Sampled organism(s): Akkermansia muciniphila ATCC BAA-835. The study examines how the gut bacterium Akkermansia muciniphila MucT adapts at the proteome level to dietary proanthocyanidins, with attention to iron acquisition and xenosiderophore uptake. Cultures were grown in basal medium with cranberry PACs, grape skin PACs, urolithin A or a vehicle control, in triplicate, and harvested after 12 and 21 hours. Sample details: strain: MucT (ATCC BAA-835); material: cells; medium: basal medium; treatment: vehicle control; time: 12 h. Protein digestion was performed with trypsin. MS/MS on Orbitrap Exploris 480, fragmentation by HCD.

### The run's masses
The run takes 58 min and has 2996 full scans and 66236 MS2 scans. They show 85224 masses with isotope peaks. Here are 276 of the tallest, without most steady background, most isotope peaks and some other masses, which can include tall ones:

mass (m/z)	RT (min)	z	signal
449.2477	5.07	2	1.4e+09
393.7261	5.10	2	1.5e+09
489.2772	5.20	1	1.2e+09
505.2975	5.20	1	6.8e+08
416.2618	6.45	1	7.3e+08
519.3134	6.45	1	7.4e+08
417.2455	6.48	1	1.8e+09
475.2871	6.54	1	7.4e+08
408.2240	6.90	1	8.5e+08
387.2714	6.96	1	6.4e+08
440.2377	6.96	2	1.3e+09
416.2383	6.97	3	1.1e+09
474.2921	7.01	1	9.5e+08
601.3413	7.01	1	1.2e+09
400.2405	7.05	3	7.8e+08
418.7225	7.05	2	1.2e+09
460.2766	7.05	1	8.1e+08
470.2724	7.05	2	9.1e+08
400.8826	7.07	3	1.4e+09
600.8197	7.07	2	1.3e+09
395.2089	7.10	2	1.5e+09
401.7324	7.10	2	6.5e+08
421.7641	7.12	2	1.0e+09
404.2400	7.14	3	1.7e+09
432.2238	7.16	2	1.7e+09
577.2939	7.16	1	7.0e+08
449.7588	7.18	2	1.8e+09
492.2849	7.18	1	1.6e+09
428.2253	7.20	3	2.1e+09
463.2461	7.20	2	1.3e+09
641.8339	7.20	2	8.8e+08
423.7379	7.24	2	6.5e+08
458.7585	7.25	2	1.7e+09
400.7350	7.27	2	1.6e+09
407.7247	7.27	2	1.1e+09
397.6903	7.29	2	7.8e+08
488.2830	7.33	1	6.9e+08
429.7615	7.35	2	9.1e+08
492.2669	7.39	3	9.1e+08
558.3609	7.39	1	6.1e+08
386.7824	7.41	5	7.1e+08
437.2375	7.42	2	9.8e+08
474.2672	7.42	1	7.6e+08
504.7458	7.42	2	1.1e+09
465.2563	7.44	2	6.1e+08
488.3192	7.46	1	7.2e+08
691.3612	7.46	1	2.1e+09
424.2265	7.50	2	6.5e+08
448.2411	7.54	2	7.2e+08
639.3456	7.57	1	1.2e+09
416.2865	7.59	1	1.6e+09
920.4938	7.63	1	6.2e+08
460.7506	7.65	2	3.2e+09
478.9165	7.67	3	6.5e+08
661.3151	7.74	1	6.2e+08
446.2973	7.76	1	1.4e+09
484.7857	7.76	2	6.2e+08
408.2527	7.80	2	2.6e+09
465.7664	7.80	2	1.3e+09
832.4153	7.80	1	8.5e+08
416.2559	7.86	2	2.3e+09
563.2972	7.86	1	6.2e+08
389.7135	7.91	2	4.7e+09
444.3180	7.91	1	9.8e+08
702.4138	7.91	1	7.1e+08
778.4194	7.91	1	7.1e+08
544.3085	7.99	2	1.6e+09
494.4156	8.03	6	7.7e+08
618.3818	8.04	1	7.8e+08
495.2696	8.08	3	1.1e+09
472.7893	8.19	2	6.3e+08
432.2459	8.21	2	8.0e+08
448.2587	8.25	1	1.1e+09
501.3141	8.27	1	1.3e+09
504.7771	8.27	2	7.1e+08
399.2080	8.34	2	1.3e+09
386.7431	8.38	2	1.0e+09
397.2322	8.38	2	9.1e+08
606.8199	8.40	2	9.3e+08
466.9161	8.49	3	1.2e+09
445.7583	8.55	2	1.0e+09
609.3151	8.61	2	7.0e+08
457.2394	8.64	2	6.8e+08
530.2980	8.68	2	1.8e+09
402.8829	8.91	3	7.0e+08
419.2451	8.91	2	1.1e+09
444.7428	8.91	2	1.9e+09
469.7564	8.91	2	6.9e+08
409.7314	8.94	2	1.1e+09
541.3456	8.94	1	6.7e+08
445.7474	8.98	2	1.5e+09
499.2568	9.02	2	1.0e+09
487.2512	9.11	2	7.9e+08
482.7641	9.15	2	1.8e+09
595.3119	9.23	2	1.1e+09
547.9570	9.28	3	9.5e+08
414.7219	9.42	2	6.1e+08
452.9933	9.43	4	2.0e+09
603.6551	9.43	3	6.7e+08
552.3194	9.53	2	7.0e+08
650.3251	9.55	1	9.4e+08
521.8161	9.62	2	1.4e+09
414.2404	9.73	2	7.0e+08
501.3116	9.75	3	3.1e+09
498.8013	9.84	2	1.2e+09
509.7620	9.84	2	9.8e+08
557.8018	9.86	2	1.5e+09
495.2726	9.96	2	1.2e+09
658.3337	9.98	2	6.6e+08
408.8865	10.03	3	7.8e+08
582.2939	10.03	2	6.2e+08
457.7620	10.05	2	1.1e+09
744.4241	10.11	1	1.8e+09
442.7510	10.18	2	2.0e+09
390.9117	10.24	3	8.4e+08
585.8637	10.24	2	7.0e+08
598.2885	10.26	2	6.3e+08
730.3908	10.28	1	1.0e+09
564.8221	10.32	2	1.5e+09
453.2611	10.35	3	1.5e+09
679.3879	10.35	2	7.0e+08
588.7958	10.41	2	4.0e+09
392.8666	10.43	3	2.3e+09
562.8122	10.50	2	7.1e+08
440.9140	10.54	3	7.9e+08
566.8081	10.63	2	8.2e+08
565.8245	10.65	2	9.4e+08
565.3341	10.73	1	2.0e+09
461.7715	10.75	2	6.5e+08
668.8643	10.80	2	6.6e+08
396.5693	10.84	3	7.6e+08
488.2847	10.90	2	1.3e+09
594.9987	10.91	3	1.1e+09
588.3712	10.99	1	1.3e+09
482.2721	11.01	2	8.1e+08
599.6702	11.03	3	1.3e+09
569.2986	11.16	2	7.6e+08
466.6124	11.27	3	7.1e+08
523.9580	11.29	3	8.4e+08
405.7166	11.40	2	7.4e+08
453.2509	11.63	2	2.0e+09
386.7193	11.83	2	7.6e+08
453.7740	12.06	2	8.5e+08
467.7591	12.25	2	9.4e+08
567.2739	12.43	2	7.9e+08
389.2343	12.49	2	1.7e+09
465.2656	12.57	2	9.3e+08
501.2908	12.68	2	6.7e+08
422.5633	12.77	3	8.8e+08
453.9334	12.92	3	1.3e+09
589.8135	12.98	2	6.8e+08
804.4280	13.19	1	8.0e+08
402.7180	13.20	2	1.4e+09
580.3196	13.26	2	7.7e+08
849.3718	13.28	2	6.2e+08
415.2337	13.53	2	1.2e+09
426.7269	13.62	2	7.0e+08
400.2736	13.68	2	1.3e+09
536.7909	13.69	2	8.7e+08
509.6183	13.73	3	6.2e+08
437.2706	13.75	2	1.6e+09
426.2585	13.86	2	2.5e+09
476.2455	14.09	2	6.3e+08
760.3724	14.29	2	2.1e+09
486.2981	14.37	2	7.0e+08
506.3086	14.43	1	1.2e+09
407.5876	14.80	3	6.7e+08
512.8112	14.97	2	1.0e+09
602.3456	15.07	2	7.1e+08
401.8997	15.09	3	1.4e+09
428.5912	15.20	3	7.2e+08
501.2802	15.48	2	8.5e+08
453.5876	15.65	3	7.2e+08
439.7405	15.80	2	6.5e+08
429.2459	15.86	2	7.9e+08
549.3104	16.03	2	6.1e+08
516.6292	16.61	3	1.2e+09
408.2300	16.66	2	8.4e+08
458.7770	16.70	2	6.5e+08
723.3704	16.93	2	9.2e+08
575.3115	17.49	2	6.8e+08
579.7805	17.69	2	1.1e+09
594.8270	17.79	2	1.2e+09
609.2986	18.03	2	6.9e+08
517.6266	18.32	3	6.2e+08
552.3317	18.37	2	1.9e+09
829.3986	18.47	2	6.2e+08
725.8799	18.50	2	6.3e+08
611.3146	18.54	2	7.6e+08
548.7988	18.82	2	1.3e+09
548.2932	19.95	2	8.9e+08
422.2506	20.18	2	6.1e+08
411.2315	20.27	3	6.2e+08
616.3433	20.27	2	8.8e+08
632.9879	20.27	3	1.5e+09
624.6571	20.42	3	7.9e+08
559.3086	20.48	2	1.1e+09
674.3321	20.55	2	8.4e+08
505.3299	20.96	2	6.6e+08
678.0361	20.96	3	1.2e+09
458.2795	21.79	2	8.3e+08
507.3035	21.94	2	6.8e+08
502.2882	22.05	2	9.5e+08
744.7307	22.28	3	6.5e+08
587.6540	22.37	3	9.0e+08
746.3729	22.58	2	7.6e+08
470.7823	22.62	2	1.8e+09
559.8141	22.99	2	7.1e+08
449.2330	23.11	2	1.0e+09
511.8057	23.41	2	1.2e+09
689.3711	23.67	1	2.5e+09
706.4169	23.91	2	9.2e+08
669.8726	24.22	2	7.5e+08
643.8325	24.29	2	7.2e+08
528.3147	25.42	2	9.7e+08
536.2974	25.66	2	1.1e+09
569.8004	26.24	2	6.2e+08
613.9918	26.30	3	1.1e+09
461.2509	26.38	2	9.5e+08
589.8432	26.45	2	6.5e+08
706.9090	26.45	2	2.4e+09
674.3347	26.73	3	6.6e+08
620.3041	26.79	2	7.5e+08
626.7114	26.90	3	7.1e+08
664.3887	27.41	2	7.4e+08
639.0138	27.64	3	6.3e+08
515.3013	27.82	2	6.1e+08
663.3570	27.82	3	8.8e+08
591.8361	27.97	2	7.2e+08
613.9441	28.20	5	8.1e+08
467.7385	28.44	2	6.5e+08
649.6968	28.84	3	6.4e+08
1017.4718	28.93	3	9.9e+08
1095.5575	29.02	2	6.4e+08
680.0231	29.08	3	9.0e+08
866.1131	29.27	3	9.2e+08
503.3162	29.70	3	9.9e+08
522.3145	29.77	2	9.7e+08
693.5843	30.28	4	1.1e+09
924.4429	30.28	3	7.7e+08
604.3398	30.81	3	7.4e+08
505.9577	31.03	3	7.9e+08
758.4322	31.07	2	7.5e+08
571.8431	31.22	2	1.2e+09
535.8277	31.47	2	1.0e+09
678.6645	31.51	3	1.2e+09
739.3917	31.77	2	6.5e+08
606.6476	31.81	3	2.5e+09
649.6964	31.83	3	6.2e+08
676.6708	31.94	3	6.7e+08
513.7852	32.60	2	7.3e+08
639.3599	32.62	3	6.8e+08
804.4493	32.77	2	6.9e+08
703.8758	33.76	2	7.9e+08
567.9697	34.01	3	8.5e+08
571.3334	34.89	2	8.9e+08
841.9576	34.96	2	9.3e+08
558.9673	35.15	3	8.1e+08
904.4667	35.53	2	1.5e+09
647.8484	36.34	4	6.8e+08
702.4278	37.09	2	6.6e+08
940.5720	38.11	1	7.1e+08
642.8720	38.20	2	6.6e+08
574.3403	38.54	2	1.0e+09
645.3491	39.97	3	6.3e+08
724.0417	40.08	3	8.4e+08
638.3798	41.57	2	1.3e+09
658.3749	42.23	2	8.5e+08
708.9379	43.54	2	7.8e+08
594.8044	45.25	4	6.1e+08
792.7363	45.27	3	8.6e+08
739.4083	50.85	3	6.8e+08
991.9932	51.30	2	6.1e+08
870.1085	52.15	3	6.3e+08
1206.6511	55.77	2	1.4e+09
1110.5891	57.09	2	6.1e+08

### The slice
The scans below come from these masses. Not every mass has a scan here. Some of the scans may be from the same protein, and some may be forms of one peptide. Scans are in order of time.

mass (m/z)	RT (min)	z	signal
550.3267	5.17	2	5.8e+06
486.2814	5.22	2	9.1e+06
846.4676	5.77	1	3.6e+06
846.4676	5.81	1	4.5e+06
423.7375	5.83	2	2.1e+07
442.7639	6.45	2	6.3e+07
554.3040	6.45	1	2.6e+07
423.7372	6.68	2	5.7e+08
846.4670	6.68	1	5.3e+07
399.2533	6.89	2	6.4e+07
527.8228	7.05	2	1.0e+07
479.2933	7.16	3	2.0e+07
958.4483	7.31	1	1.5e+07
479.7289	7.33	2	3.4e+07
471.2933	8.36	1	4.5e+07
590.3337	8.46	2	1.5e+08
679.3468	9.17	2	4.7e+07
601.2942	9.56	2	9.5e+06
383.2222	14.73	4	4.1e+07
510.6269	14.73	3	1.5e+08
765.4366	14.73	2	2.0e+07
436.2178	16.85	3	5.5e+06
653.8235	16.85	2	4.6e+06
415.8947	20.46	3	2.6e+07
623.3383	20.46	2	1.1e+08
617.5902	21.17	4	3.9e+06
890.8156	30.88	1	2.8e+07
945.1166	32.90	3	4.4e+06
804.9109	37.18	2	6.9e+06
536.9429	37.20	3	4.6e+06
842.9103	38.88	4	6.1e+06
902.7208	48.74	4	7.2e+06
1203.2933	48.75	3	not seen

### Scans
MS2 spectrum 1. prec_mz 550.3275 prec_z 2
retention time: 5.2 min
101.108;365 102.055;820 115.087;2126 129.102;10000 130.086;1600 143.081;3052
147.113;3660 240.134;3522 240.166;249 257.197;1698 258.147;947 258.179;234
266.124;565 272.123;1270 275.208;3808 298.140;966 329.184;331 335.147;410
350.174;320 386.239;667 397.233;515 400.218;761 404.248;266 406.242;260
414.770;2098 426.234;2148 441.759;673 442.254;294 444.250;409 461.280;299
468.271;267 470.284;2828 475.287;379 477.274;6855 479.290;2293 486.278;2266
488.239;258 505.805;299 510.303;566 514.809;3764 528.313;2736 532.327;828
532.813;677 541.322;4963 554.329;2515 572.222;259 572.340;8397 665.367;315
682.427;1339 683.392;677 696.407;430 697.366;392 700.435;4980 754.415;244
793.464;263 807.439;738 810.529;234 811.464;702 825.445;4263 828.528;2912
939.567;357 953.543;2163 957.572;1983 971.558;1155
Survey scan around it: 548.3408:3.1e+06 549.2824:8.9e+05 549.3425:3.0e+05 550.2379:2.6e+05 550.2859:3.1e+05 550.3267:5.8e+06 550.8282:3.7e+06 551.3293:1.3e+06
Proposed peptides:
1) AAEKKPAEKK, very high
Fragment annotation: 101.11 K immonium, 102.06 E immonium, 115.09 a(2), 129.10 y(1)-H2O, 130.09 y(1)-NH3, 143.08 b(2), 147.11 y(1), 240.13 int. EK-H2O, 257.20 y(2)-H2O, 258.15 int. EK, 258.18 y(2)-NH3, 272.12 b(3), 275.21 y(2), 298.14 int. PAE, 329.18 int. AEK, 386.24 y(3)-H2O, 400.22 b(4), 404.25 y(3), 414.77 y(7)++, 426.23 int. KPAE, 468.27 b(9)-H2O++, 470.28 y(8)-H2O++, 475.29 y(4), 477.27 b(9)++, 479.29 y(8)++, 505.81 y(9)-H2O++, 510.30 b(5)-H2O, 514.81 y(9)++, 528.31 b(5), 541.32 precursor-H2O++, 554.33 y(5)-H2O, 572.34 y(5), 682.43 y(6)-H2O, 696.41 b(7), 700.44 y(6), 807.44 b(8)-H2O, 825.45 b(8), 828.53 y(7), 939.57 y(8)-H2O, 953.54 b(9), 957.57 y(8)

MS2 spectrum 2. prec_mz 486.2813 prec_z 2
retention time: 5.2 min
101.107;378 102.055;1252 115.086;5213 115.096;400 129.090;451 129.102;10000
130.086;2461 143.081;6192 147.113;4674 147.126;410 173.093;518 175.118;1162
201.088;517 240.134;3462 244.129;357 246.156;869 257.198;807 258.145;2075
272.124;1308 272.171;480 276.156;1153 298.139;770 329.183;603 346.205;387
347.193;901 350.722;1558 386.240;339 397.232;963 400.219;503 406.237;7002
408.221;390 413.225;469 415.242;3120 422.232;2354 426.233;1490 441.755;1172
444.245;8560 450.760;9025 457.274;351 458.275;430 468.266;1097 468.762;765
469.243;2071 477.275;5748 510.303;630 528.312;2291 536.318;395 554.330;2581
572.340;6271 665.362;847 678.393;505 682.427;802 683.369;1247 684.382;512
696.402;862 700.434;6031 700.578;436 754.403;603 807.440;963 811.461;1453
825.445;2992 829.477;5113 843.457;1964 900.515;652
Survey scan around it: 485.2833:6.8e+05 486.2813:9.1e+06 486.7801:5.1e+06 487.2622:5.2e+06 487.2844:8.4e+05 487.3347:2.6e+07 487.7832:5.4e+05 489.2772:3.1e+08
Compared with scan 1, this peptide measures about 128.09 Da lighter. Shared peaks include scan 1's b(2), b(3), b(4), b(5), b(7), b(8) and y(1). Shifted by that mass, divided by the ion's charge: that scan's b(9)++ to 413.23 (b(8)++ here), y(3) to 276.16 (y(2) here), y(4) to 347.19 (y(3) here), y(5) to 444.25 (y(4) here), y(6) to 572.34 (y(5) here).
Proposed peptides:
1) AAEKKPAEK, very high
Fragment annotation: 101.11 K immonium, 102.06 E immonium, 115.09 a(2), 129.10 y(1)-H2O, 130.09 y(1)-NH3, 143.08 b(2), 147.11 y(1), 173.09 int. AE-CO, 201.09 int. AE, 244.13 a(3), 257.20 int. KK, 258.15 y(2)-H2O, 272.12 b(3), 276.16 y(2), 298.14 int. PAE, 329.18 y(3)-H2O, 347.19 y(3), 350.72 y(6)++, 386.24 int. EKK, 400.22 b(4), 406.24 y(7)-H2O++, 413.23 b(8)++, 415.24 y(7)++, 426.23 y(4)-H2O, 441.76 y(8)-H2O++, 444.25 y(4), 450.76 y(8)++, 457.27 int. AEKK, 477.28 precursor-H2O++, 510.30 b(5)-H2O, 528.31 b(5), 554.33 y(5)-H2O, 572.34 y(5), 678.39 b(7)-H2O, 682.43 y(6)-H2O, 696.40 b(7), 700.43 y(6), 807.44 b(8)-H2O, 811.46 y(7)-H2O, 825.45 b(8), 829.48 y(7), 900.52 y(8)

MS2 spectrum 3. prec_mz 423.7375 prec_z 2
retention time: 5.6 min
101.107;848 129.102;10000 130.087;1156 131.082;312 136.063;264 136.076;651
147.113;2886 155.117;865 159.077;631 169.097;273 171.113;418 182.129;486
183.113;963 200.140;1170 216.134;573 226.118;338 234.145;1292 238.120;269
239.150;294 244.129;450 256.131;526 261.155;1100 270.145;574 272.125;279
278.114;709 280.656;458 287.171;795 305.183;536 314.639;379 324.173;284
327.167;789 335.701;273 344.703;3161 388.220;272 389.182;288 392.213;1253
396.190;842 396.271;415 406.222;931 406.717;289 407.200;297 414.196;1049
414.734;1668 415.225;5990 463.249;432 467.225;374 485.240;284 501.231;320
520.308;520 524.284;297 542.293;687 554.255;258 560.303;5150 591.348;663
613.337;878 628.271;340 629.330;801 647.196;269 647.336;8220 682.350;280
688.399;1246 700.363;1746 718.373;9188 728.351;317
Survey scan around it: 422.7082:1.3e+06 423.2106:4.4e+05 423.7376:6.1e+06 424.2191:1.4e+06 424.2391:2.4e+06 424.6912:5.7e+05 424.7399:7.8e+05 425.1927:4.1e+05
Proposed peptides:
1) KASPASASK, very high
Fragment annotation: 101.11 a(1), 129.10 y(1)-H2O, 130.09 y(1)-NH3, 131.08 int. AS-CO, 147.11 y(1), 159.08 int. AS, 169.10 int. PA, 182.13 b(2)-H2O, 183.11 b(2)-NH3, 200.14 b(2), 216.13 y(2)-H2O, 234.15 y(2), 238.12 int. ASP-H2O, 256.13 int. ASP, 270.15 b(3)-NH3, 280.66 y(6)++, 287.17 b(3), 305.18 y(3), 324.17 y(7)++, 327.17 int. ASPA, 392.21 y(4), 414.20 int. PASAS, 414.73 precursor-H2O++, 415.23 precursor-NH3++, 463.25 y(5), 524.28 b(6)-H2O, 542.29 b(6), 560.30 y(6), 613.34 b(7), 629.33 y(7)-H2O, 647.34 y(7), 682.35 b(8)-H2O, 700.36 b(8), 718.37 y(8)

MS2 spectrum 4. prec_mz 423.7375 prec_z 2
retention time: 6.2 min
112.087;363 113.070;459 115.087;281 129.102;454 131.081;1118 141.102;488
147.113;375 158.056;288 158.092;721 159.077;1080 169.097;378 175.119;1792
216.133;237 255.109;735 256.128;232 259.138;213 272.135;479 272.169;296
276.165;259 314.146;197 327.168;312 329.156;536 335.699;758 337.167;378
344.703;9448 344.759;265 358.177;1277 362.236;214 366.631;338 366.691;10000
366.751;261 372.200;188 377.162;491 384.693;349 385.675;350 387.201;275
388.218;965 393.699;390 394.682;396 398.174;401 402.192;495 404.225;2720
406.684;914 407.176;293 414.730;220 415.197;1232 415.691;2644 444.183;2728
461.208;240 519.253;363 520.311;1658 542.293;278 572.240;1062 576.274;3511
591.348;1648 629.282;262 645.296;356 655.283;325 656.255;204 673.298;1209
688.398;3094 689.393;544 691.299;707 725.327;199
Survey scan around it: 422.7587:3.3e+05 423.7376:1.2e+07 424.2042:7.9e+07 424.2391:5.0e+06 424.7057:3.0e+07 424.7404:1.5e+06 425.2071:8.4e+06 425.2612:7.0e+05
Proposed peptides:
1) ASPASASKK, very high
Fragment annotation: 129.10 y(1)-H2O, 131.08 a(2), 147.11 y(1), 159.08 b(2), 256.13 b(3), 327.17 b(4), 335.70 y(7)-H2O++, 344.70 y(7)++, 362.24 y(3), 388.22 y(8)++, 414.73 precursor-H2O++, 520.31 y(5), 542.29 int. PASASK, 591.35 y(6), 688.40 y(7)
Probably co-isolated: DRGDQTR/2 at m/z 424.20, with 175.12 y(1), 272.14 b(2), 276.17 y(2), 329.16 b(3), 404.23 y(3), 444.18 b(4), 519.25 y(4), 572.24 b(5), 576.27 y(5)

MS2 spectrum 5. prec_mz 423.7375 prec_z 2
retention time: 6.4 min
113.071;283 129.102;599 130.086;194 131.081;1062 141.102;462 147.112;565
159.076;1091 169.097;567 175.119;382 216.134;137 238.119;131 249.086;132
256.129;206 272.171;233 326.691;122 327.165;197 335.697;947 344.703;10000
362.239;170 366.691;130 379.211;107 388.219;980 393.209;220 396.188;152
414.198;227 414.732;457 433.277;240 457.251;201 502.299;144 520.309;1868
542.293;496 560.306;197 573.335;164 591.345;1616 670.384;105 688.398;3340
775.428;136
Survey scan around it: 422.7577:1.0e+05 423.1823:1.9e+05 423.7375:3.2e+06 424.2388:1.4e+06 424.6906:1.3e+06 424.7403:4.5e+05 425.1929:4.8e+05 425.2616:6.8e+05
The same precursor as scan 4 and at about the same time. Recurring here: scan 4's b(4), y(1), y(3), y(5), y(6), y(7), y(7)++ and y(8)++.
Proposed peptides:
1) ASPASASKK, very high
Fragment annotation: 129.10 y(1)-H2O, 130.09 y(1)-NH3, 131.08 a(2), 141.10 int. PA-CO, 147.11 y(1), 159.08 b(2), 169.10 int. PA, 216.13 int. SK, 238.12 b(3)-H2O, 256.13 b(3), 327.17 b(4), 335.70 y(7)-H2O++, 344.70 y(7)++, 362.24 y(3), 379.21 y(8)-H2O++, 388.22 y(8)++, 396.19 b(5)-H2O, 414.20 b(5), 414.73 precursor-H2O++, 433.28 y(4), 502.30 y(5)-H2O, 520.31 y(5), 542.29 int. PASASK, 573.34 y(6)-H2O, 591.35 y(6), 670.38 y(7)-H2O, 688.40 y(7), 775.43 y(8)

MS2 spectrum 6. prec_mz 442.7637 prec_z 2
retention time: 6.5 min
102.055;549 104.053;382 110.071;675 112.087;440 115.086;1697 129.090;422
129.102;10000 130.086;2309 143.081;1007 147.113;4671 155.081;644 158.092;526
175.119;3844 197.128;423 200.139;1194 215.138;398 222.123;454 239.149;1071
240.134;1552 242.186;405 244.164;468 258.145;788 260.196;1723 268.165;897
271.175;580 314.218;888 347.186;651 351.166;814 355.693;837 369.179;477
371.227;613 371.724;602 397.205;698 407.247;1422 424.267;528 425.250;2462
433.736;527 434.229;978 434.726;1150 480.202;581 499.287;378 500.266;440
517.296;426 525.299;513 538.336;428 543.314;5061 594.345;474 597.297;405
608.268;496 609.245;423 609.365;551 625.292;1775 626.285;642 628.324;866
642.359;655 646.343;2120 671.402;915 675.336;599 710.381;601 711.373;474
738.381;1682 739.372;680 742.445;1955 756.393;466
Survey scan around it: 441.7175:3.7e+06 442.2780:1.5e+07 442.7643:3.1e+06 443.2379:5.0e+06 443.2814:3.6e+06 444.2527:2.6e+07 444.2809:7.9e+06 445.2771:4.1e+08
Proposed peptides:
1) AAAKPVAEK, very high
Fragment annotation: 102.06 E immonium, 115.09 a(2), 129.10 y(1)-H2O, 130.09 y(1)-NH3, 143.08 b(2), 147.11 y(1), 258.15 y(2)-H2O, 268.17 int. PVA, 271.18 int. AAK, 347.19 y(3), 371.72 y(7)++, 397.21 int. PVAE, 407.25 y(8)++, 525.30 y(5)-H2O, 538.34 b(6), 543.31 y(5), 609.37 b(7), 671.40 y(6), 742.45 y(7)

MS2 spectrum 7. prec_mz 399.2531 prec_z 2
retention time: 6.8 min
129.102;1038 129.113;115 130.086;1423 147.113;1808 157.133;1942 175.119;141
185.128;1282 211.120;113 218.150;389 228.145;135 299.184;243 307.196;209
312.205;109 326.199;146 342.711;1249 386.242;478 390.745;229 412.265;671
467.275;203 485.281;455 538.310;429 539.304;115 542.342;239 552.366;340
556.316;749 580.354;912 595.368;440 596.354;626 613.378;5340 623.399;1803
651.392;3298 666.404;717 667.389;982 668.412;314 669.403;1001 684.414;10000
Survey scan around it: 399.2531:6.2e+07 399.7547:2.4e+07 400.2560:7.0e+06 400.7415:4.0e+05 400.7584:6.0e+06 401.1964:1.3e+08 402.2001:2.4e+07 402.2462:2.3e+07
Proposed peptides:
1) IAARPAAK, very high
Fragment annotation: 129.10 y(1)-H2O, 129.11 R immonium, 130.09 y(1)-NH3, 147.11 y(1), 157.13 a(2), 185.13 b(2), 218.15 y(2), 228.15 int. AR, 299.18 int. AAR, 307.20 y(6)++, 326.20 b(7)++, 342.71 y(7)++, 386.24 y(4), 390.75 precursor-NH3++, 412.27 b(4), 542.34 y(5), 580.35 b(6), 596.35 y(6)-NH3, 613.38 y(6), 623.40 a(7), 651.39 b(7), 667.39 y(7)-NH3, 684.41 y(7)

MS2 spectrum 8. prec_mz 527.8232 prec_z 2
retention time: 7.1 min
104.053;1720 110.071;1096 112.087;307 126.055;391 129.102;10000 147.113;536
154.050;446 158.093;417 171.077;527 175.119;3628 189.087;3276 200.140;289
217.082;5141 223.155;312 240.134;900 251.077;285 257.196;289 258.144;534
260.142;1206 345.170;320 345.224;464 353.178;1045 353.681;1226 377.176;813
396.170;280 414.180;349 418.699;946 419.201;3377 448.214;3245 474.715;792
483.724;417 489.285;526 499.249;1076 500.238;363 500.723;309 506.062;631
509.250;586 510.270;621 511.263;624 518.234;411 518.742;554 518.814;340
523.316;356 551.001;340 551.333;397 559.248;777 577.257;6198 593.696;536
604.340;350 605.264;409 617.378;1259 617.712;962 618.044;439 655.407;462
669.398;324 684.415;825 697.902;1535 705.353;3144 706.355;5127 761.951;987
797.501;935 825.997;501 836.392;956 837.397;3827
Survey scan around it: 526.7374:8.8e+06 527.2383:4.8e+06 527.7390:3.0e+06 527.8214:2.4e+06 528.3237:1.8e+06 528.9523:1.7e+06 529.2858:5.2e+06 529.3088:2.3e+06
Relative to scan 7, this peptide measures about 257.14 Da heavier. Shared peaks include that scan's y(1) and y(7). Moved by the same mass: scan 7's b(4) to 669.40 (b(6) here).
Proposed peptides:
1) EKIAARPAAK, high
Fragment annotation: 112.09 R-NH3 immonium, 129.10 y(1)-H2O, 147.11 y(1), 200.14 y(2)-H2O, 240.13 b(2)-H2O, 258.14 b(2), 518.81 precursor-H2O++, 669.40 b(6), 684.42 y(7), 797.50 y(8)
Probably co-isolated: SEMKEASDR/2 at m/z 526.74, with 175.12 y(1), 217.08 b(2), 377.18 y(3), 448.21 y(4), 577.26 y(5), 705.35 y(6), 836.39 y(7)

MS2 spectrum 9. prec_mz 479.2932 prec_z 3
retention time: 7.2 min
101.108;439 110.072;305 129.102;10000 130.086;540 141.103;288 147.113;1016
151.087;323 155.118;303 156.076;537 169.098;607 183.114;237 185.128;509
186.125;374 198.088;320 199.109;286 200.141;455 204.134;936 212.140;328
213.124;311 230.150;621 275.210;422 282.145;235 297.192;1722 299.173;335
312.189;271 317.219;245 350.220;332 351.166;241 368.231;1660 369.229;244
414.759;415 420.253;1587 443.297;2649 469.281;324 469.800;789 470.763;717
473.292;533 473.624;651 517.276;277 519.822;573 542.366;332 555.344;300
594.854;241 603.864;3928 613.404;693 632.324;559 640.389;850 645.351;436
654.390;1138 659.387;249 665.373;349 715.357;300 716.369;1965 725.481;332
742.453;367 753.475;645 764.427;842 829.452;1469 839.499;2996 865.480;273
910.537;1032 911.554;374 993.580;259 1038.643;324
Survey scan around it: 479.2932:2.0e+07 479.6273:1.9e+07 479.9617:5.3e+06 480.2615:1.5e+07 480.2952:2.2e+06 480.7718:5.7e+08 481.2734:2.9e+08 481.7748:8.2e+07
Proposed peptides:
1) KTPAKAPEAVPAKK, very high
Fragment annotation: 101.11 a(1), 129.10 y(1)-H2O, 130.09 y(1)-NH3, 147.11 y(1), 212.14 b(2)-H2O, 213.12 b(2)-NH3, 230.15 b(2), 275.21 y(2), 297.19 int. PAK, 368.23 int. PAKA, 420.25 y(8)++, 443.30 y(4), 473.29 precursor-H2O+++, 473.62 precursor-NH3+++, 519.82 y(10)++, 542.37 y(5), 555.34 y(11)++, 594.85 y(12)-H2O++, 603.86 y(12)++, 613.40 y(6), 654.39 y(13)++, 742.45 y(7), 839.50 y(8), 910.54 y(9), 993.58 b(10), 1038.64 y(10)

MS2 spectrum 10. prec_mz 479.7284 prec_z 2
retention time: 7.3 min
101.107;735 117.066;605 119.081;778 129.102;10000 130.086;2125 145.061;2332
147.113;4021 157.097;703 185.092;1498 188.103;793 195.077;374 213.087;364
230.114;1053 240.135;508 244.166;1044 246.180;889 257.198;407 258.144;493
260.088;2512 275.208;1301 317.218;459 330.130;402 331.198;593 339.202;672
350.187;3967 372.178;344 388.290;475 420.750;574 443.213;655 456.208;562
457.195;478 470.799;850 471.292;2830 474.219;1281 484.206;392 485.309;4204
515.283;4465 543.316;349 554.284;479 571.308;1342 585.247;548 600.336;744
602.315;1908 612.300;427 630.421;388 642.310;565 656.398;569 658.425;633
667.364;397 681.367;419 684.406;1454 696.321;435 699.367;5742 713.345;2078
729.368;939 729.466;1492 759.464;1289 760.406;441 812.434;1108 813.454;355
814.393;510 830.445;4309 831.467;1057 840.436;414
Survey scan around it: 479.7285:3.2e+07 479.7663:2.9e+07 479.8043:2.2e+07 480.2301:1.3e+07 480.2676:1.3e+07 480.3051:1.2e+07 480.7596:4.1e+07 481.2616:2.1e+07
Proposed peptides:
1) SGDPSPSSPK, very high
Fragment annotation: 101.11 K immonium, 117.07 a(2), 129.10 y(1)-H2O, 130.09 y(1)-NH3, 145.06 b(2), 147.11 y(1), 244.17 y(2), 258.14 y(5)++, 260.09 b(3), 331.20 y(3), 350.19 y(7)++, 456.21 int. PSPSS, 515.28 y(5), 602.32 y(6), 699.37 y(7), 814.39 y(8)
Probably co-isolated: KTEDPAAVK/2 at m/z 479.76, with 246.18 y(2), 317.22 y(3), 474.22 b(4), 485.31 y(5), 600.34 y(6), 642.31 b(6), 713.35 b(7)

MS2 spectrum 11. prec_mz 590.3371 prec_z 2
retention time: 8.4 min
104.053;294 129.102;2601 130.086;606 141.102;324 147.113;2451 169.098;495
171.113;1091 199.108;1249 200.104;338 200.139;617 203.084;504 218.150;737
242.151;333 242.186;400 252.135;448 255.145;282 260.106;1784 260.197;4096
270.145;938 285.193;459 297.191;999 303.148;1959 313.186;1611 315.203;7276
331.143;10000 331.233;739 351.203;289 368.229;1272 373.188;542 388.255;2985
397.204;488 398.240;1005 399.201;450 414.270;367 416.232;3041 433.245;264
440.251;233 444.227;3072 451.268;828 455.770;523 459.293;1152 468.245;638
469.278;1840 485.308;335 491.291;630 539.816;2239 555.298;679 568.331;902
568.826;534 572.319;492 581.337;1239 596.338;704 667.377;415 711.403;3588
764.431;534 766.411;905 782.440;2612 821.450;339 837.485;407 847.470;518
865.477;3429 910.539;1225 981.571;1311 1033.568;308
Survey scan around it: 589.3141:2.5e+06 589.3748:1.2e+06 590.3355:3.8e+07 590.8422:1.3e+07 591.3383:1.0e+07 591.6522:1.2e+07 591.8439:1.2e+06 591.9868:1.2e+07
Proposed peptides:
1) TPAKAPEAVPAK, high
Fragment annotation: 129.10 y(1)-H2O, 130.09 y(1)-NH3, 141.10 int. PA-CO, 147.11 y(1), 169.10 int. PA, 171.11 a(2), 199.11 b(2), 200.14 y(2)-H2O, 218.15 y(2), 242.15 a(3), 252.14 b(3)-H2O, 270.15 b(3), 297.19 y(3)-H2O, 315.20 y(3), 368.23 int. PAKA, 398.24 b(4), 414.27 y(4), 433.25 b(9)++, 451.27 b(5)-H2O, 455.77 y(9)++, 469.28 b(5), 485.31 y(5), 491.29 y(10)++, 539.82 y(11)++, 581.34 precursor-H2O++, 596.34 y(6)-H2O, 711.40 y(7), 764.43 y(8)-H2O, 766.41 b(8), 782.44 y(8), 837.49 a(9), 847.47 b(9)-H2O, 865.48 b(9), 910.54 y(9), 981.57 y(10), 1033.57 b(11)

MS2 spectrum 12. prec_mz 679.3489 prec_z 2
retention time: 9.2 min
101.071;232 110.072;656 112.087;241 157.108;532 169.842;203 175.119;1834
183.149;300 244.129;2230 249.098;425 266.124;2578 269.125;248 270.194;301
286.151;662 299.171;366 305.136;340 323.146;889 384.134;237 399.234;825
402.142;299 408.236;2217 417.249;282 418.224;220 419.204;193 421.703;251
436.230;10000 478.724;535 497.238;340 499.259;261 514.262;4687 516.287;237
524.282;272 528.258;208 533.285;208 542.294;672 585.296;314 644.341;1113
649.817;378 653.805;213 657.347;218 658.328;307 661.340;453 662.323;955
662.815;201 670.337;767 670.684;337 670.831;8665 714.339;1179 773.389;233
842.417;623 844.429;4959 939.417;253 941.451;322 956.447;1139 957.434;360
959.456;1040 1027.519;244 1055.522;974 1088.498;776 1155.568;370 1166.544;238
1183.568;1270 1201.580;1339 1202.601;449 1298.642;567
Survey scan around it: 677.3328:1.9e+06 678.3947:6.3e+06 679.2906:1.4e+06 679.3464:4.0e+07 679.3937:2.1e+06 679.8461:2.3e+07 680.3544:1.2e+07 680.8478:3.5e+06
Proposed peptides:
1) RIEDAEQNVQR, very high
Fragment annotation: 101.07 Q immonium, 112.09 R-NH3 immonium, 157.11 y(1)-H2O, 175.12 y(1), 270.19 b(2), 286.15 y(2)-NH3, 399.23 b(3), 421.70 b(7)++, 478.72 b(8)++, 497.24 b(4)-NH3, 499.26 y(4)-NH3, 514.26 b(4), 516.29 y(4), 528.26 b(9)++, 585.30 b(5), 644.34 y(5), 670.34 precursor-H2O++, 670.83 precursor-NH3++, 714.34 b(6), 773.39 y(6), 844.43 y(7), 939.42 b(8)-NH3, 941.45 y(8)-H2O, 956.45 b(8), 959.46 y(8), 1027.52 a(9), 1055.52 b(9), 1088.50 y(9), 1155.57 a(10), 1166.54 b(10)-NH3, 1183.57 b(10), 1201.58 y(10)

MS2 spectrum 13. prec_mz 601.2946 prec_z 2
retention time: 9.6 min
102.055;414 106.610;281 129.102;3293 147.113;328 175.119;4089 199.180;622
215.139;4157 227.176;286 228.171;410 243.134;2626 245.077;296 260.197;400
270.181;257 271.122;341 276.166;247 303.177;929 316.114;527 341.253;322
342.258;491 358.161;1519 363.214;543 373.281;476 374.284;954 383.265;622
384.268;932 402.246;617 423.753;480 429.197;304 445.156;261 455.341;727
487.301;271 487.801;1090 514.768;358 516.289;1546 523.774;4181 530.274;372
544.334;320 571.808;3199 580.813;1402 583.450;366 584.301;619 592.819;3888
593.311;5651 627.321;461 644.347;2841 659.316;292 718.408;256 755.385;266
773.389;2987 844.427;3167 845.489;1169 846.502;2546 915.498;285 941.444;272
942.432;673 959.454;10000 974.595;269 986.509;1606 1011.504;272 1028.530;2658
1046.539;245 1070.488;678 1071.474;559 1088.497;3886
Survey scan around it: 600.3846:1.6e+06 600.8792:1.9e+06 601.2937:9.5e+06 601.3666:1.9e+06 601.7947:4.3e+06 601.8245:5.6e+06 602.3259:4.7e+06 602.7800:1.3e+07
Against scan 12, this peptide measures about 156.11 Da lighter. The peaks in common include scan 12's y(1), y(4), y(5), y(6), y(7), y(8) and y(9). Moved by the same mass: that scan's b(4) to 358.16 (b(3) here), b(5) to 429.20 (b(4) here).
Proposed peptides:
1) IEDAEQNVQR, very high
Fragment annotation: 102.06 E immonium, 175.12 y(1), 215.14 a(2), 243.13 b(2), 245.08 int. ED, 303.18 y(2), 316.11 int. EDA, 358.16 b(3), 402.25 y(3), 429.20 b(4), 445.16 int. EDAE, 516.29 y(4), 627.32 y(5)-NH3, 644.35 y(5), 755.39 y(6)-H2O, 773.39 y(6), 844.43 y(7), 941.44 y(8)-H2O, 942.43 y(8)-NH3, 959.45 y(8), 1070.49 y(9)-H2O, 1071.47 y(9)-NH3, 1088.50 y(9)
Probably co-isolated: MRIEEAAARR/2 at m/z 601.82, with 530.27 b(4), 544.33 y(5), 659.32 b(5), 915.50 y(8), 1028.53 b(9)

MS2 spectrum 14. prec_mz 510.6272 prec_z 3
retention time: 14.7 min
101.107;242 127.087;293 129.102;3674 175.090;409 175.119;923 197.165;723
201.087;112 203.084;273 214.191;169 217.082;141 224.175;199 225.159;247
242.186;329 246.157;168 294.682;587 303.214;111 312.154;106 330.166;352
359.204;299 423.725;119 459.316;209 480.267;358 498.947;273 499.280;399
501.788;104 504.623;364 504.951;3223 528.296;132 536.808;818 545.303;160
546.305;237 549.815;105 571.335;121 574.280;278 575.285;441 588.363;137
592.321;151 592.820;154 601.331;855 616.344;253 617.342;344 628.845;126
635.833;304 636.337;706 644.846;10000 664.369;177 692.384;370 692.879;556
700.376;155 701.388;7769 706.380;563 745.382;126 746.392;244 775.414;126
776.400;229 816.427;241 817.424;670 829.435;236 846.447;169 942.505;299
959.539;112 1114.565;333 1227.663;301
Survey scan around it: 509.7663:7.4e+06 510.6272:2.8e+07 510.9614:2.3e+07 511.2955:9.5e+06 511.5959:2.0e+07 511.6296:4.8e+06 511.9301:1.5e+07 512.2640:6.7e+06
Proposed peptides:
1) KLSEILEEERKR, very high
Fragment annotation: 101.11 a(1), 175.12 y(1), 214.19 a(2), 217.08 int. SE, 224.18 b(2)-H2O, 225.16 b(2)-NH3, 242.19 b(2), 294.68 y(4)++, 303.21 y(2), 312.15 int. LSE-H2O, 330.17 int. LSE, 359.20 y(5)++, 423.73 y(6)++, 459.32 y(3), 480.27 y(7)++, 504.62 precursor-H2O+++, 504.95 precursor-NH3+++, 528.30 y(8)-NH3++, 536.81 y(8)++, 588.36 y(4), 592.32 y(9)-H2O++, 592.82 y(9)-NH3++, 601.33 y(9)++, 636.34 y(10)-NH3++, 644.85 y(10)++, 692.38 y(11)-H2O++, 692.88 y(11)-NH3++, 700.38 y(5)-NH3, 701.39 y(11)++, 846.45 y(6), 942.51 b(8), 1227.66 b(10)

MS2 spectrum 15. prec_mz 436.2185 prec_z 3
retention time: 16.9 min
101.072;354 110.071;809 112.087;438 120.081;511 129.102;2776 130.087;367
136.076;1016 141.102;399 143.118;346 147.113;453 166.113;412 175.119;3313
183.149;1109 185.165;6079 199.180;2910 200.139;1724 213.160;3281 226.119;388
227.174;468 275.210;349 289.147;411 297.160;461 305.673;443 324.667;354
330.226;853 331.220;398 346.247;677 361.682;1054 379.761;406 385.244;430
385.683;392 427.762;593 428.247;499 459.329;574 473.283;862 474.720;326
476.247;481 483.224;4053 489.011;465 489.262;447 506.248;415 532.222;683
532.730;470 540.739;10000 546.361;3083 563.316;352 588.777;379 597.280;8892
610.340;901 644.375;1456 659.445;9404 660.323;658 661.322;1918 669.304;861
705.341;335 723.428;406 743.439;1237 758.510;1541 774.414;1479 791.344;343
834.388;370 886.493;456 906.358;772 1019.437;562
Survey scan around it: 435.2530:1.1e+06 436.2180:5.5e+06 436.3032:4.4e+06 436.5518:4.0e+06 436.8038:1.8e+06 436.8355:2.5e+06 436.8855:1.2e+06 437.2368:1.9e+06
Proposed peptides:
1) LLDNEERFDR, very high
Fragment annotation: 112.09 R-NH3 immonium, 120.08 F immonium, 175.12 y(1), 199.18 a(2), 227.17 b(2), 297.16 y(4)++, 361.68 y(5)++, 483.22 y(7)++, 532.22 y(8)-NH3++, 540.74 y(8)++, 597.28 y(9)++
Probably co-isolated: LVISIAKK/2 at m/z 436.30, with 147.11 y(1), 213.16 b(2), 346.25 y(3), 459.33 y(4), 546.36 y(5), 659.45 y(6), 758.51 y(7)

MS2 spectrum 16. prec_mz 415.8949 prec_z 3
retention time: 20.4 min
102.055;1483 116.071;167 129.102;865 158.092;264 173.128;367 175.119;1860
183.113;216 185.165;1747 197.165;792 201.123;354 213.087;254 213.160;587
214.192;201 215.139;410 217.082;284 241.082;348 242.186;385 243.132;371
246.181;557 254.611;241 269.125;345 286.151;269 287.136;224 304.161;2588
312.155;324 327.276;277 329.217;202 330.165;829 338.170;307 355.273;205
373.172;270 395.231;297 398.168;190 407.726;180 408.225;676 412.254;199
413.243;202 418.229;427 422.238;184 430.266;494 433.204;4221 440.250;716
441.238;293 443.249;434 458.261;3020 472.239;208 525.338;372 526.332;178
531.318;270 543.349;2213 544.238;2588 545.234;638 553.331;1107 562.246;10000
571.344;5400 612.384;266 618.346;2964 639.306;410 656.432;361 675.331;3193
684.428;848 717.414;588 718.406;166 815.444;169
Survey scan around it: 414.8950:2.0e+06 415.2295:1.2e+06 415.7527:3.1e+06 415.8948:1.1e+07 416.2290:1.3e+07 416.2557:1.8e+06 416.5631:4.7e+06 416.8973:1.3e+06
Against scan 14, the neutral mass is about 284.20 Da lighter. The peaks in common include that scan's b(2) and y(1). Moved by the same mass, divided by the ion's charge: scan 14's y(4) to 304.16 (y(2) here), y(6) to 562.25 (y(4) here), y(7)++ to 338.17 (y(5)++ here).
Proposed peptides:
1) KLSEILEEER, very high
Fragment annotation: 102.06 E immonium, 158.09 y(1)-NH3, 173.13 int. LS-CO, 175.12 y(1), 183.11 int. LS-H2O, 201.12 int. LS, 214.19 a(2), 215.14 int. EI-CO, 217.08 int. SE, 242.19 b(2), 243.13 int. EI, 286.15 y(2)-H2O, 287.14 y(2)-NH3, 304.16 y(2), 312.16 int. LSE-H2O, 329.22 b(3), 330.17 int. LSE, 338.17 y(5)++, 430.27 a(4), 433.20 y(3), 440.25 b(4)-H2O, 441.24 b(4)-NH3, 443.25 int. LSEI, 458.26 b(4), 543.35 a(5), 544.24 y(4)-H2O, 553.33 b(5)-H2O, 562.25 y(4), 571.34 b(5), 656.43 a(6), 675.33 y(5), 684.43 b(6)

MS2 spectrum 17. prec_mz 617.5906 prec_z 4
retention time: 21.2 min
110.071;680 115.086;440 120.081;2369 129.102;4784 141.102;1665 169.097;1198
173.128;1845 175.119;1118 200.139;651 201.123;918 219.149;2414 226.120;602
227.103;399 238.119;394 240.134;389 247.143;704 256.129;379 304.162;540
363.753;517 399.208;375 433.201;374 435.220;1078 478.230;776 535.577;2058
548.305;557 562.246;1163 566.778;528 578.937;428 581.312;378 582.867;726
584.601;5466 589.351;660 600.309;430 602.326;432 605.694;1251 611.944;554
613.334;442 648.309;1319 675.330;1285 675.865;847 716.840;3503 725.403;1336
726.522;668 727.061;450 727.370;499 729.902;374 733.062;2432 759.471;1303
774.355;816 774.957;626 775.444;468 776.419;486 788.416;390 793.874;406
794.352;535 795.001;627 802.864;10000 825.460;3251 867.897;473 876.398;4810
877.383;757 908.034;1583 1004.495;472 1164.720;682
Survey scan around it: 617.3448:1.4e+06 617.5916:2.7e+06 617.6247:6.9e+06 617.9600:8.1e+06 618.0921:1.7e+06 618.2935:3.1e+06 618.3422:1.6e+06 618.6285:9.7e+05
Compared with scan 16, this peptide measures about 1221.67 Da heavier. Shared peaks include scan 16's y(1), y(2), y(3), y(4) and y(5).
Proposed peptides:
1) AAKPAAKEETPKKLSEILEEER, high
Fragment annotation: 115.09 a(2), 175.12 y(1), 247.14 b(6)-NH3++, 304.16 y(2), 433.20 y(3), 562.25 y(4), 613.33 precursor-NH3++++, 675.33 y(5), 733.06 y(19)+++, 788.42 y(6), 1004.50 y(8)

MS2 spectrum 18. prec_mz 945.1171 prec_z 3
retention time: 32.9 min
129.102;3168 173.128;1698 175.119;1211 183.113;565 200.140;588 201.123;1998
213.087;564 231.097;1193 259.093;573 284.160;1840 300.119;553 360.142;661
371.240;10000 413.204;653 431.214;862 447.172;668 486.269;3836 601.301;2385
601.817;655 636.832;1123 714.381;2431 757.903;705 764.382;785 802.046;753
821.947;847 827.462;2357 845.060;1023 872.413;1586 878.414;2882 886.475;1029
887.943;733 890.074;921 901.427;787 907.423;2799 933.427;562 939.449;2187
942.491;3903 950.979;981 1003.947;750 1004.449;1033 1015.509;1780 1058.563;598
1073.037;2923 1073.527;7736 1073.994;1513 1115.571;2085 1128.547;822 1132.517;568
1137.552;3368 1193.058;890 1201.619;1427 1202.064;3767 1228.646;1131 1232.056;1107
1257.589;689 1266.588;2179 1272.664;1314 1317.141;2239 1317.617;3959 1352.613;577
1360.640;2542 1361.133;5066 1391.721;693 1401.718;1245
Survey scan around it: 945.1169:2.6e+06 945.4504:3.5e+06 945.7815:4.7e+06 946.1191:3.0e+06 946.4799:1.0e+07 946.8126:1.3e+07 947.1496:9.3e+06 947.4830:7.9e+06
Proposed peptides:
1) ISTEEEDEEEKLEAKMDILDDPVR, very high
Fragment annotation: 173.13 a(2), 175.12 y(1), 183.11 b(2)-H2O, 200.14 int. AK, 201.12 b(2), 213.09 int. DP, 231.10 int. TE, 259.09 int. EE, 284.16 b(3)-H2O, 360.14 int. TEE, 371.24 y(3), 413.20 b(4)-H2O, 431.21 b(4), 447.17 int. STEE, 486.27 y(4), 601.30 y(5), 636.83 y(11)++, 714.38 y(6), 757.90 y(13)++, 821.95 y(14)++, 827.46 y(7), 878.41 y(22)+++, 886.48 y(15)++, 907.42 y(23)+++, 939.45 precursor-NH3+++, 942.49 y(8), 950.98 y(16)++, 1003.95 b(17)++, 1004.45 b(17)++ 13C, 1015.51 y(17)++, 1073.04 y(18)++, 1073.53 y(9), 1128.55 y(19)-H2O++, 1137.55 y(19)++, 1193.06 y(20)-H2O++, 1201.62 y(10), 1202.06 y(20)++, 1232.06 b(21)++, 1257.59 y(21)-H2O++, 1266.59 y(21)++, 1272.66 y(11), 1360.64 y(23)++, 1361.13 y(23)++ 13C, 1401.72 y(12)

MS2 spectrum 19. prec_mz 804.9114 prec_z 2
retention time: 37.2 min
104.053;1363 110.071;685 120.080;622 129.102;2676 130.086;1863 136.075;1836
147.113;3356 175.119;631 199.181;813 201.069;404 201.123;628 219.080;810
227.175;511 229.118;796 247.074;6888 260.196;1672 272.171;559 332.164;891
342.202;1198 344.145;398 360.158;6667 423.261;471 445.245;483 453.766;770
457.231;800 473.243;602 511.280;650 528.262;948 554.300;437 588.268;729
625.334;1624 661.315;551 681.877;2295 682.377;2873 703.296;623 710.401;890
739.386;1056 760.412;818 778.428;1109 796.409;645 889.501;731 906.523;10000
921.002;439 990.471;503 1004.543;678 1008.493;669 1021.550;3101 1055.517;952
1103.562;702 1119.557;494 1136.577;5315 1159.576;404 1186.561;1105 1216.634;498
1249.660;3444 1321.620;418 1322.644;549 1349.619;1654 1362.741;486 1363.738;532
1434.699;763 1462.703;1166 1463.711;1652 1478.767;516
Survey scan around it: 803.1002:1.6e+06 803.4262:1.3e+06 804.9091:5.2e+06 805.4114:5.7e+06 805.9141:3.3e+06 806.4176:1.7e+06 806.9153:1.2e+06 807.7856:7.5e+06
Proposed peptides:
1) MDILDDPVRMYLK, very high
Fragment annotation: 104.05 M immonium, 129.10 y(1)-H2O, 130.09 y(1)-NH3, 136.08 Y immonium, 147.11 y(1), 199.18 int. IL-CO, 201.12 int. DI-CO, 219.08 a(2), 227.18 int. IL, 229.12 int. DI, 247.07 b(2), 260.20 y(2), 332.16 a(3), 342.20 int. DIL, 344.15 int. LDD, 360.16 b(3), 423.26 y(3), 445.25 a(4), 453.77 y(7)++, 457.23 int. DILD, 473.24 b(4), 511.28 y(8)++, 528.26 b(9)++, 554.30 y(4), 588.27 b(5), 625.33 y(10)++, 681.88 y(11)++, 682.38 y(11)++ 13C, 703.30 b(6), 710.40 y(5), 739.39 y(12)++, 760.41 int. PVRMYL, 889.50 y(7)-NH3, 906.52 y(7), 1021.55 y(8), 1055.52 b(9), 1119.56 y(9)-NH3, 1136.58 y(9), 1186.56 b(10), 1249.66 y(10), 1321.62 a(11), 1349.62 b(11), 1362.74 y(11), 1363.74 y(11) 13C, 1462.70 b(12), 1463.71 b(12) 13C

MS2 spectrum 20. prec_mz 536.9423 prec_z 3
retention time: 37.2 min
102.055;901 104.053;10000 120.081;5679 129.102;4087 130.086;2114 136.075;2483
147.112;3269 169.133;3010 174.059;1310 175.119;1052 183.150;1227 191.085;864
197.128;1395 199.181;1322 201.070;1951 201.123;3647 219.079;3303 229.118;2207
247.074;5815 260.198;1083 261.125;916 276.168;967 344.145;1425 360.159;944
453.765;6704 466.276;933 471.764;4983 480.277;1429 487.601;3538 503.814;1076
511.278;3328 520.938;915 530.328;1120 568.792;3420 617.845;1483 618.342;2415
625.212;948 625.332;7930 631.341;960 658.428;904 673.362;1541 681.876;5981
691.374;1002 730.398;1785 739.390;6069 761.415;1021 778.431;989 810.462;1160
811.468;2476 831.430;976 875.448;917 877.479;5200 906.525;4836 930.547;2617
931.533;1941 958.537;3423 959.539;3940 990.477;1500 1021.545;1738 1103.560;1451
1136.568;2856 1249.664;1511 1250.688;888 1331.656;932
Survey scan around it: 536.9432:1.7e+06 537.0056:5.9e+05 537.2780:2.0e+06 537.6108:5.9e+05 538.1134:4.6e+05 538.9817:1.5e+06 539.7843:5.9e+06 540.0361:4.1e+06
The same neutral mass as scan 19, in a different charge state and at about the same time. Shared peaks include that scan's y(7)++, y(8), y(8)++, y(9), y(10), y(10)++, y(11)++ and y(12)++.
Proposed peptides:
1) MDILDDPVRMYLK, very high
Fragment annotation: 104.05 M immonium, 129.10 y(1)-H2O, 130.09 y(1)-NH3, 136.08 Y immonium, 147.11 y(1), 169.13 int. PV-CO, 197.13 int. PV, 201.12 int. DI-CO, 219.08 a(2), 229.12 int. DI, 247.07 b(2), 260.20 y(2), 344.15 int. LDD, 360.16 b(3), 453.77 y(7)++, 511.28 y(8)++, 568.79 y(9)++, 625.33 y(10)++, 673.36 y(11)-NH3++, 681.88 y(11)++, 739.39 y(12)++, 906.53 y(7), 1021.55 y(8), 1136.57 y(9), 1249.66 y(10)

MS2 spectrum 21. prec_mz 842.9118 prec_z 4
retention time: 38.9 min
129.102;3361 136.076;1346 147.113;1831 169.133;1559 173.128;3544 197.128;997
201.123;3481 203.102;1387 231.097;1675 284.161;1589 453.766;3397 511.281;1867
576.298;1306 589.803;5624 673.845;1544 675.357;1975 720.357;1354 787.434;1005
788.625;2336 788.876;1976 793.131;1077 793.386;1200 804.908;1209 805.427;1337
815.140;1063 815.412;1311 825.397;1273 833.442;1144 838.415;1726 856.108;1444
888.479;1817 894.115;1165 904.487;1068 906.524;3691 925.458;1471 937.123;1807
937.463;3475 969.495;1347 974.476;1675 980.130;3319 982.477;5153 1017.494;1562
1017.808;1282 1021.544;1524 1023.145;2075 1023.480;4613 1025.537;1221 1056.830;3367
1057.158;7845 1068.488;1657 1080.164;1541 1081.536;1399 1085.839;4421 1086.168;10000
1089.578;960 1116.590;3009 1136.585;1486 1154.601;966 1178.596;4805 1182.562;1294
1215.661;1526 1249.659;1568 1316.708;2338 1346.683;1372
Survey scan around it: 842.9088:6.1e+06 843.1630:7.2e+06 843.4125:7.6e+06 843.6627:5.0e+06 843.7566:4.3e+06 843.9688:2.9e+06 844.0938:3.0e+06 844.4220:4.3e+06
Compared with scan 18, this peptide measures about 535.29 Da heavier. Recurring here: that scan's b(2). Moved by the same mass, divided by the ion's charge: scan 18's y(3) to 906.52 (y(7) here), y(4) to 1021.54 (y(8) here), y(5) to 1136.59 (y(9) here), y(6) to 1249.66 (y(10) here), y(11)++ to 904.49 (y(15)++ here).
Proposed peptides:
1) ISTEEEDEEEKLEAKMDILDDPVRMYLK, very high
Fragment annotation: 129.10 y(1)-H2O, 136.08 Y immonium, 147.11 y(1), 173.13 a(2), 201.12 b(2), 284.16 b(3)-H2O, 453.77 y(7)++, 511.28 y(8)++, 804.91 y(13)++, 838.42 precursor-H2O++++, 894.12 y(22)+++, 904.49 y(15)++, 906.52 y(7), 937.12 y(23)+++, 937.46 y(23)+++ 13C, 980.13 y(24)+++, 1021.54 y(8), 1023.15 y(25)+++, 1023.48 y(25)+++ 13C, 1025.54 y(17)++, 1056.83 y(26)+++, 1057.16 y(26)+++ 13C, 1085.84 y(27)+++, 1086.17 y(27)+++ 13C, 1089.58 y(18)++, 1136.59 y(9), 1249.66 y(10)

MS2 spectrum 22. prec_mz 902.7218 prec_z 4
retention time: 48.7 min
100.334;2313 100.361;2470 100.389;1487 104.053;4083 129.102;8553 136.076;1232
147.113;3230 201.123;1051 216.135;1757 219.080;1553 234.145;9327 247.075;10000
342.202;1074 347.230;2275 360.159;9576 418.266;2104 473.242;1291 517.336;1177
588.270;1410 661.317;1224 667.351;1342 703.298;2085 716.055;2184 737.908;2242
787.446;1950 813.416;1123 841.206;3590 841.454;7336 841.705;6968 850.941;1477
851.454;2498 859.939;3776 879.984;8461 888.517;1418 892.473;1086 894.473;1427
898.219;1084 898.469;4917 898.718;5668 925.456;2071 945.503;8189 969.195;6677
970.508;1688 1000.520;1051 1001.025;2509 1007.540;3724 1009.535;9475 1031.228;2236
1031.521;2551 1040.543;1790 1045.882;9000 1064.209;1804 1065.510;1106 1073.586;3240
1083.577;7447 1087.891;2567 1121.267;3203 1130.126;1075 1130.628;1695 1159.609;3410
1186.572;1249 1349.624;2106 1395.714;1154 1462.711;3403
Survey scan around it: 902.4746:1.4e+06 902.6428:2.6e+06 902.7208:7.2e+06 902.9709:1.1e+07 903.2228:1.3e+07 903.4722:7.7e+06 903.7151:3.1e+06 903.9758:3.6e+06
Compared with scan 19, this peptide measures about 1999.05 Da heavier. The peaks in common include scan 19's b(3), b(4), b(5), b(6), b(10), b(11), b(12) and y(1).
Proposed peptides:
1) MDILDDPVRMYLKQMGQVSLLTREEEVAISK, very high
Fragment annotation: 104.05 M immonium, 129.10 y(1)-H2O, 136.08 Y immonium, 147.11 y(1), 201.12 y(4)-NH3++, 216.14 y(2)-H2O, 219.08 a(2), 234.15 y(2), 247.08 b(2), 342.20 int. DIL, 347.23 y(3), 360.16 b(3), 418.27 y(4), 473.24 b(4), 517.34 y(5), 588.27 b(5), 703.30 b(6), 716.06 y(19)+++, 737.91 y(13)++, 787.45 y(14)++, 841.21 y(29)++++, 841.45 y(29)++++ 13C, 841.71 y(29)++++ 13C2, 859.94 b(14)++, 879.98 y(16)++, 898.22 precursor-H2O++++, 898.47 precursor-NH3++++, 898.72 precursor-NH3++++ 13C, 925.46 b(15)++, 945.50 y(17)++, 969.20 y(25)+++, 1000.52 y(18)-H2O++, 1001.03 y(18)-NH3++, 1007.54 y(26)+++, 1009.54 y(18)++, 1045.88 y(27)+++, 1064.21 b(27)+++, 1073.59 y(19)++, 1083.58 y(28)+++, 1087.89 b(28)+++, 1121.27 y(29)+++, 1130.13 y(20)++, 1130.63 y(20)++ 13C, 1159.61 y(30)+++, 1186.57 b(10), 1349.62 b(11), 1462.71 b(12)

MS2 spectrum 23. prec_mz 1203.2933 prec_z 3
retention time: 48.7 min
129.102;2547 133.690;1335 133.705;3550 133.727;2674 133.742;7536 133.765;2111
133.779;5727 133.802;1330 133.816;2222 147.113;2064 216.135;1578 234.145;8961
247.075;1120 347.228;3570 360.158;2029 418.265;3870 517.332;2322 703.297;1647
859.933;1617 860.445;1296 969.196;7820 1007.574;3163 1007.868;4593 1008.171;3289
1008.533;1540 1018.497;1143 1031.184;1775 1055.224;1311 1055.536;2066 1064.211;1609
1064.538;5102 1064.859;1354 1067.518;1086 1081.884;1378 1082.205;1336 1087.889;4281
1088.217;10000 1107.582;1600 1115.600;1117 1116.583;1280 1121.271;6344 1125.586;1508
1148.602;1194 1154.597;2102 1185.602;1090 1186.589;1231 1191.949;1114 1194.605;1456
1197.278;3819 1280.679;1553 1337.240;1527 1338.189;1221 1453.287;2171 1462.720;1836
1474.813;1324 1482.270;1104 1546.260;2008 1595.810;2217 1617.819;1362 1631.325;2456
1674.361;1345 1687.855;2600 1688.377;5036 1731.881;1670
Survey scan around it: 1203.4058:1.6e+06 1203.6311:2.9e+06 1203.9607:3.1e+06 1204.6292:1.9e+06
Same neutral mass as scan 22, at another charge and at about the same time. The peaks in common include that scan's b(12), b(14)++, y(1), y(2), y(3), y(4), y(5) and y(29)+++.
Proposed peptides:
1) MDILDDPVRMYLKQMGQVSLLTREEEVAISK, high
Fragment annotation: 129.10 y(1)-H2O, 147.11 y(1), 216.14 y(2)-H2O, 234.15 y(2), 247.08 b(2), 347.23 y(3), 360.16 b(3), 418.27 y(4), 517.33 y(5), 703.30 b(6), 859.93 b(14)++, 1067.52 b(18)++, 1121.27 y(29)+++, 1197.28 precursor-H2O+++, 1453.29 y(25)++, 1462.72 b(12), 1474.81 y(13), 1546.26 b(26)++, 1595.81 b(27)++, 1631.33 b(28)++, 1687.86 b(29)++

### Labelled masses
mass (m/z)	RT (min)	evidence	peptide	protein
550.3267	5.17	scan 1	AAEKKPAEKK	sigA
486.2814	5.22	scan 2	AAEKKPAEK	sigA
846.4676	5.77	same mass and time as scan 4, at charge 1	ASPASASKK	sigA
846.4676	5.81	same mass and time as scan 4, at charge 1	ASPASASKK	sigA
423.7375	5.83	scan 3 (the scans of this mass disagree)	KASPASASK	sigA
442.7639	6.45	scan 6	AAAKPVAEK	sigA
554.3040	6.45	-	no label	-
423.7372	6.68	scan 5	ASPASASKK	sigA
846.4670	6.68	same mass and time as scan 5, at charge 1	ASPASASKK	sigA
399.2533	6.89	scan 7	IAARPAAK	sigA
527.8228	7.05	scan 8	EKIAARPAAK	sigA
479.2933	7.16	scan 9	KTPAKAPEAVPAKK	sigA
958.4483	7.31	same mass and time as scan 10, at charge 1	SGDPSPSSPK	sigA
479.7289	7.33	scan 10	SGDPSPSSPK	sigA
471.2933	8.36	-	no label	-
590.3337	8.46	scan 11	TPAKAPEAVPAK	sigA
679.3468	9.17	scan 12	RIEDAEQNVQR	sigA
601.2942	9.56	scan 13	IEDAEQNVQR	sigA
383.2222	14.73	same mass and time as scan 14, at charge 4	KLSEILEEERKR	sigA
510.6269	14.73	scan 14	KLSEILEEERKR	sigA
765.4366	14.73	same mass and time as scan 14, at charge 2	KLSEILEEERKR	sigA
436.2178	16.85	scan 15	LLDNEERFDR	sigA
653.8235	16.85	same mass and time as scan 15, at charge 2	LLDNEERFDR	sigA
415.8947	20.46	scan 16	KLSEILEEER	sigA
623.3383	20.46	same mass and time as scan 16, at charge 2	KLSEILEEER	sigA
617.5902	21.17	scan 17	AAKPAAKEETPKKLSEILEEER	sigA
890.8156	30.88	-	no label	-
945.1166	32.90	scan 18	ISTEEEDEEEKLEAKMDILDDPVR	sigA
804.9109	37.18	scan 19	MDILDDPVRMYLK	sigA
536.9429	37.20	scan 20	MDILDDPVRMYLK	sigA
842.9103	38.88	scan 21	ISTEEEDEEEKLEAKMDILDDPVRMYLK	sigA
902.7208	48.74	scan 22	MDILDDPVRMYLKQMGQVSLLTREEEVAISK	sigA
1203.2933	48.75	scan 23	MDILDDPVRMYLKQMGQVSLLTREEEVAISK	sigA

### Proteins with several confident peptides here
- Scans 1, 2, 3, 4, 5, 6, 7, 8, 9, 10, 11, 12, 13, 14, 15, 16, 17, 18, 19, 20, 21, 22 and 23: 20 peptides of RNA polymerase sigma factor SigA (sigA, B2UM02). These scans cover residues 4-13, 26-35, 61-69, 75-84, 91-104, 109-142, 222-278 and 297-306 of its 688 residues.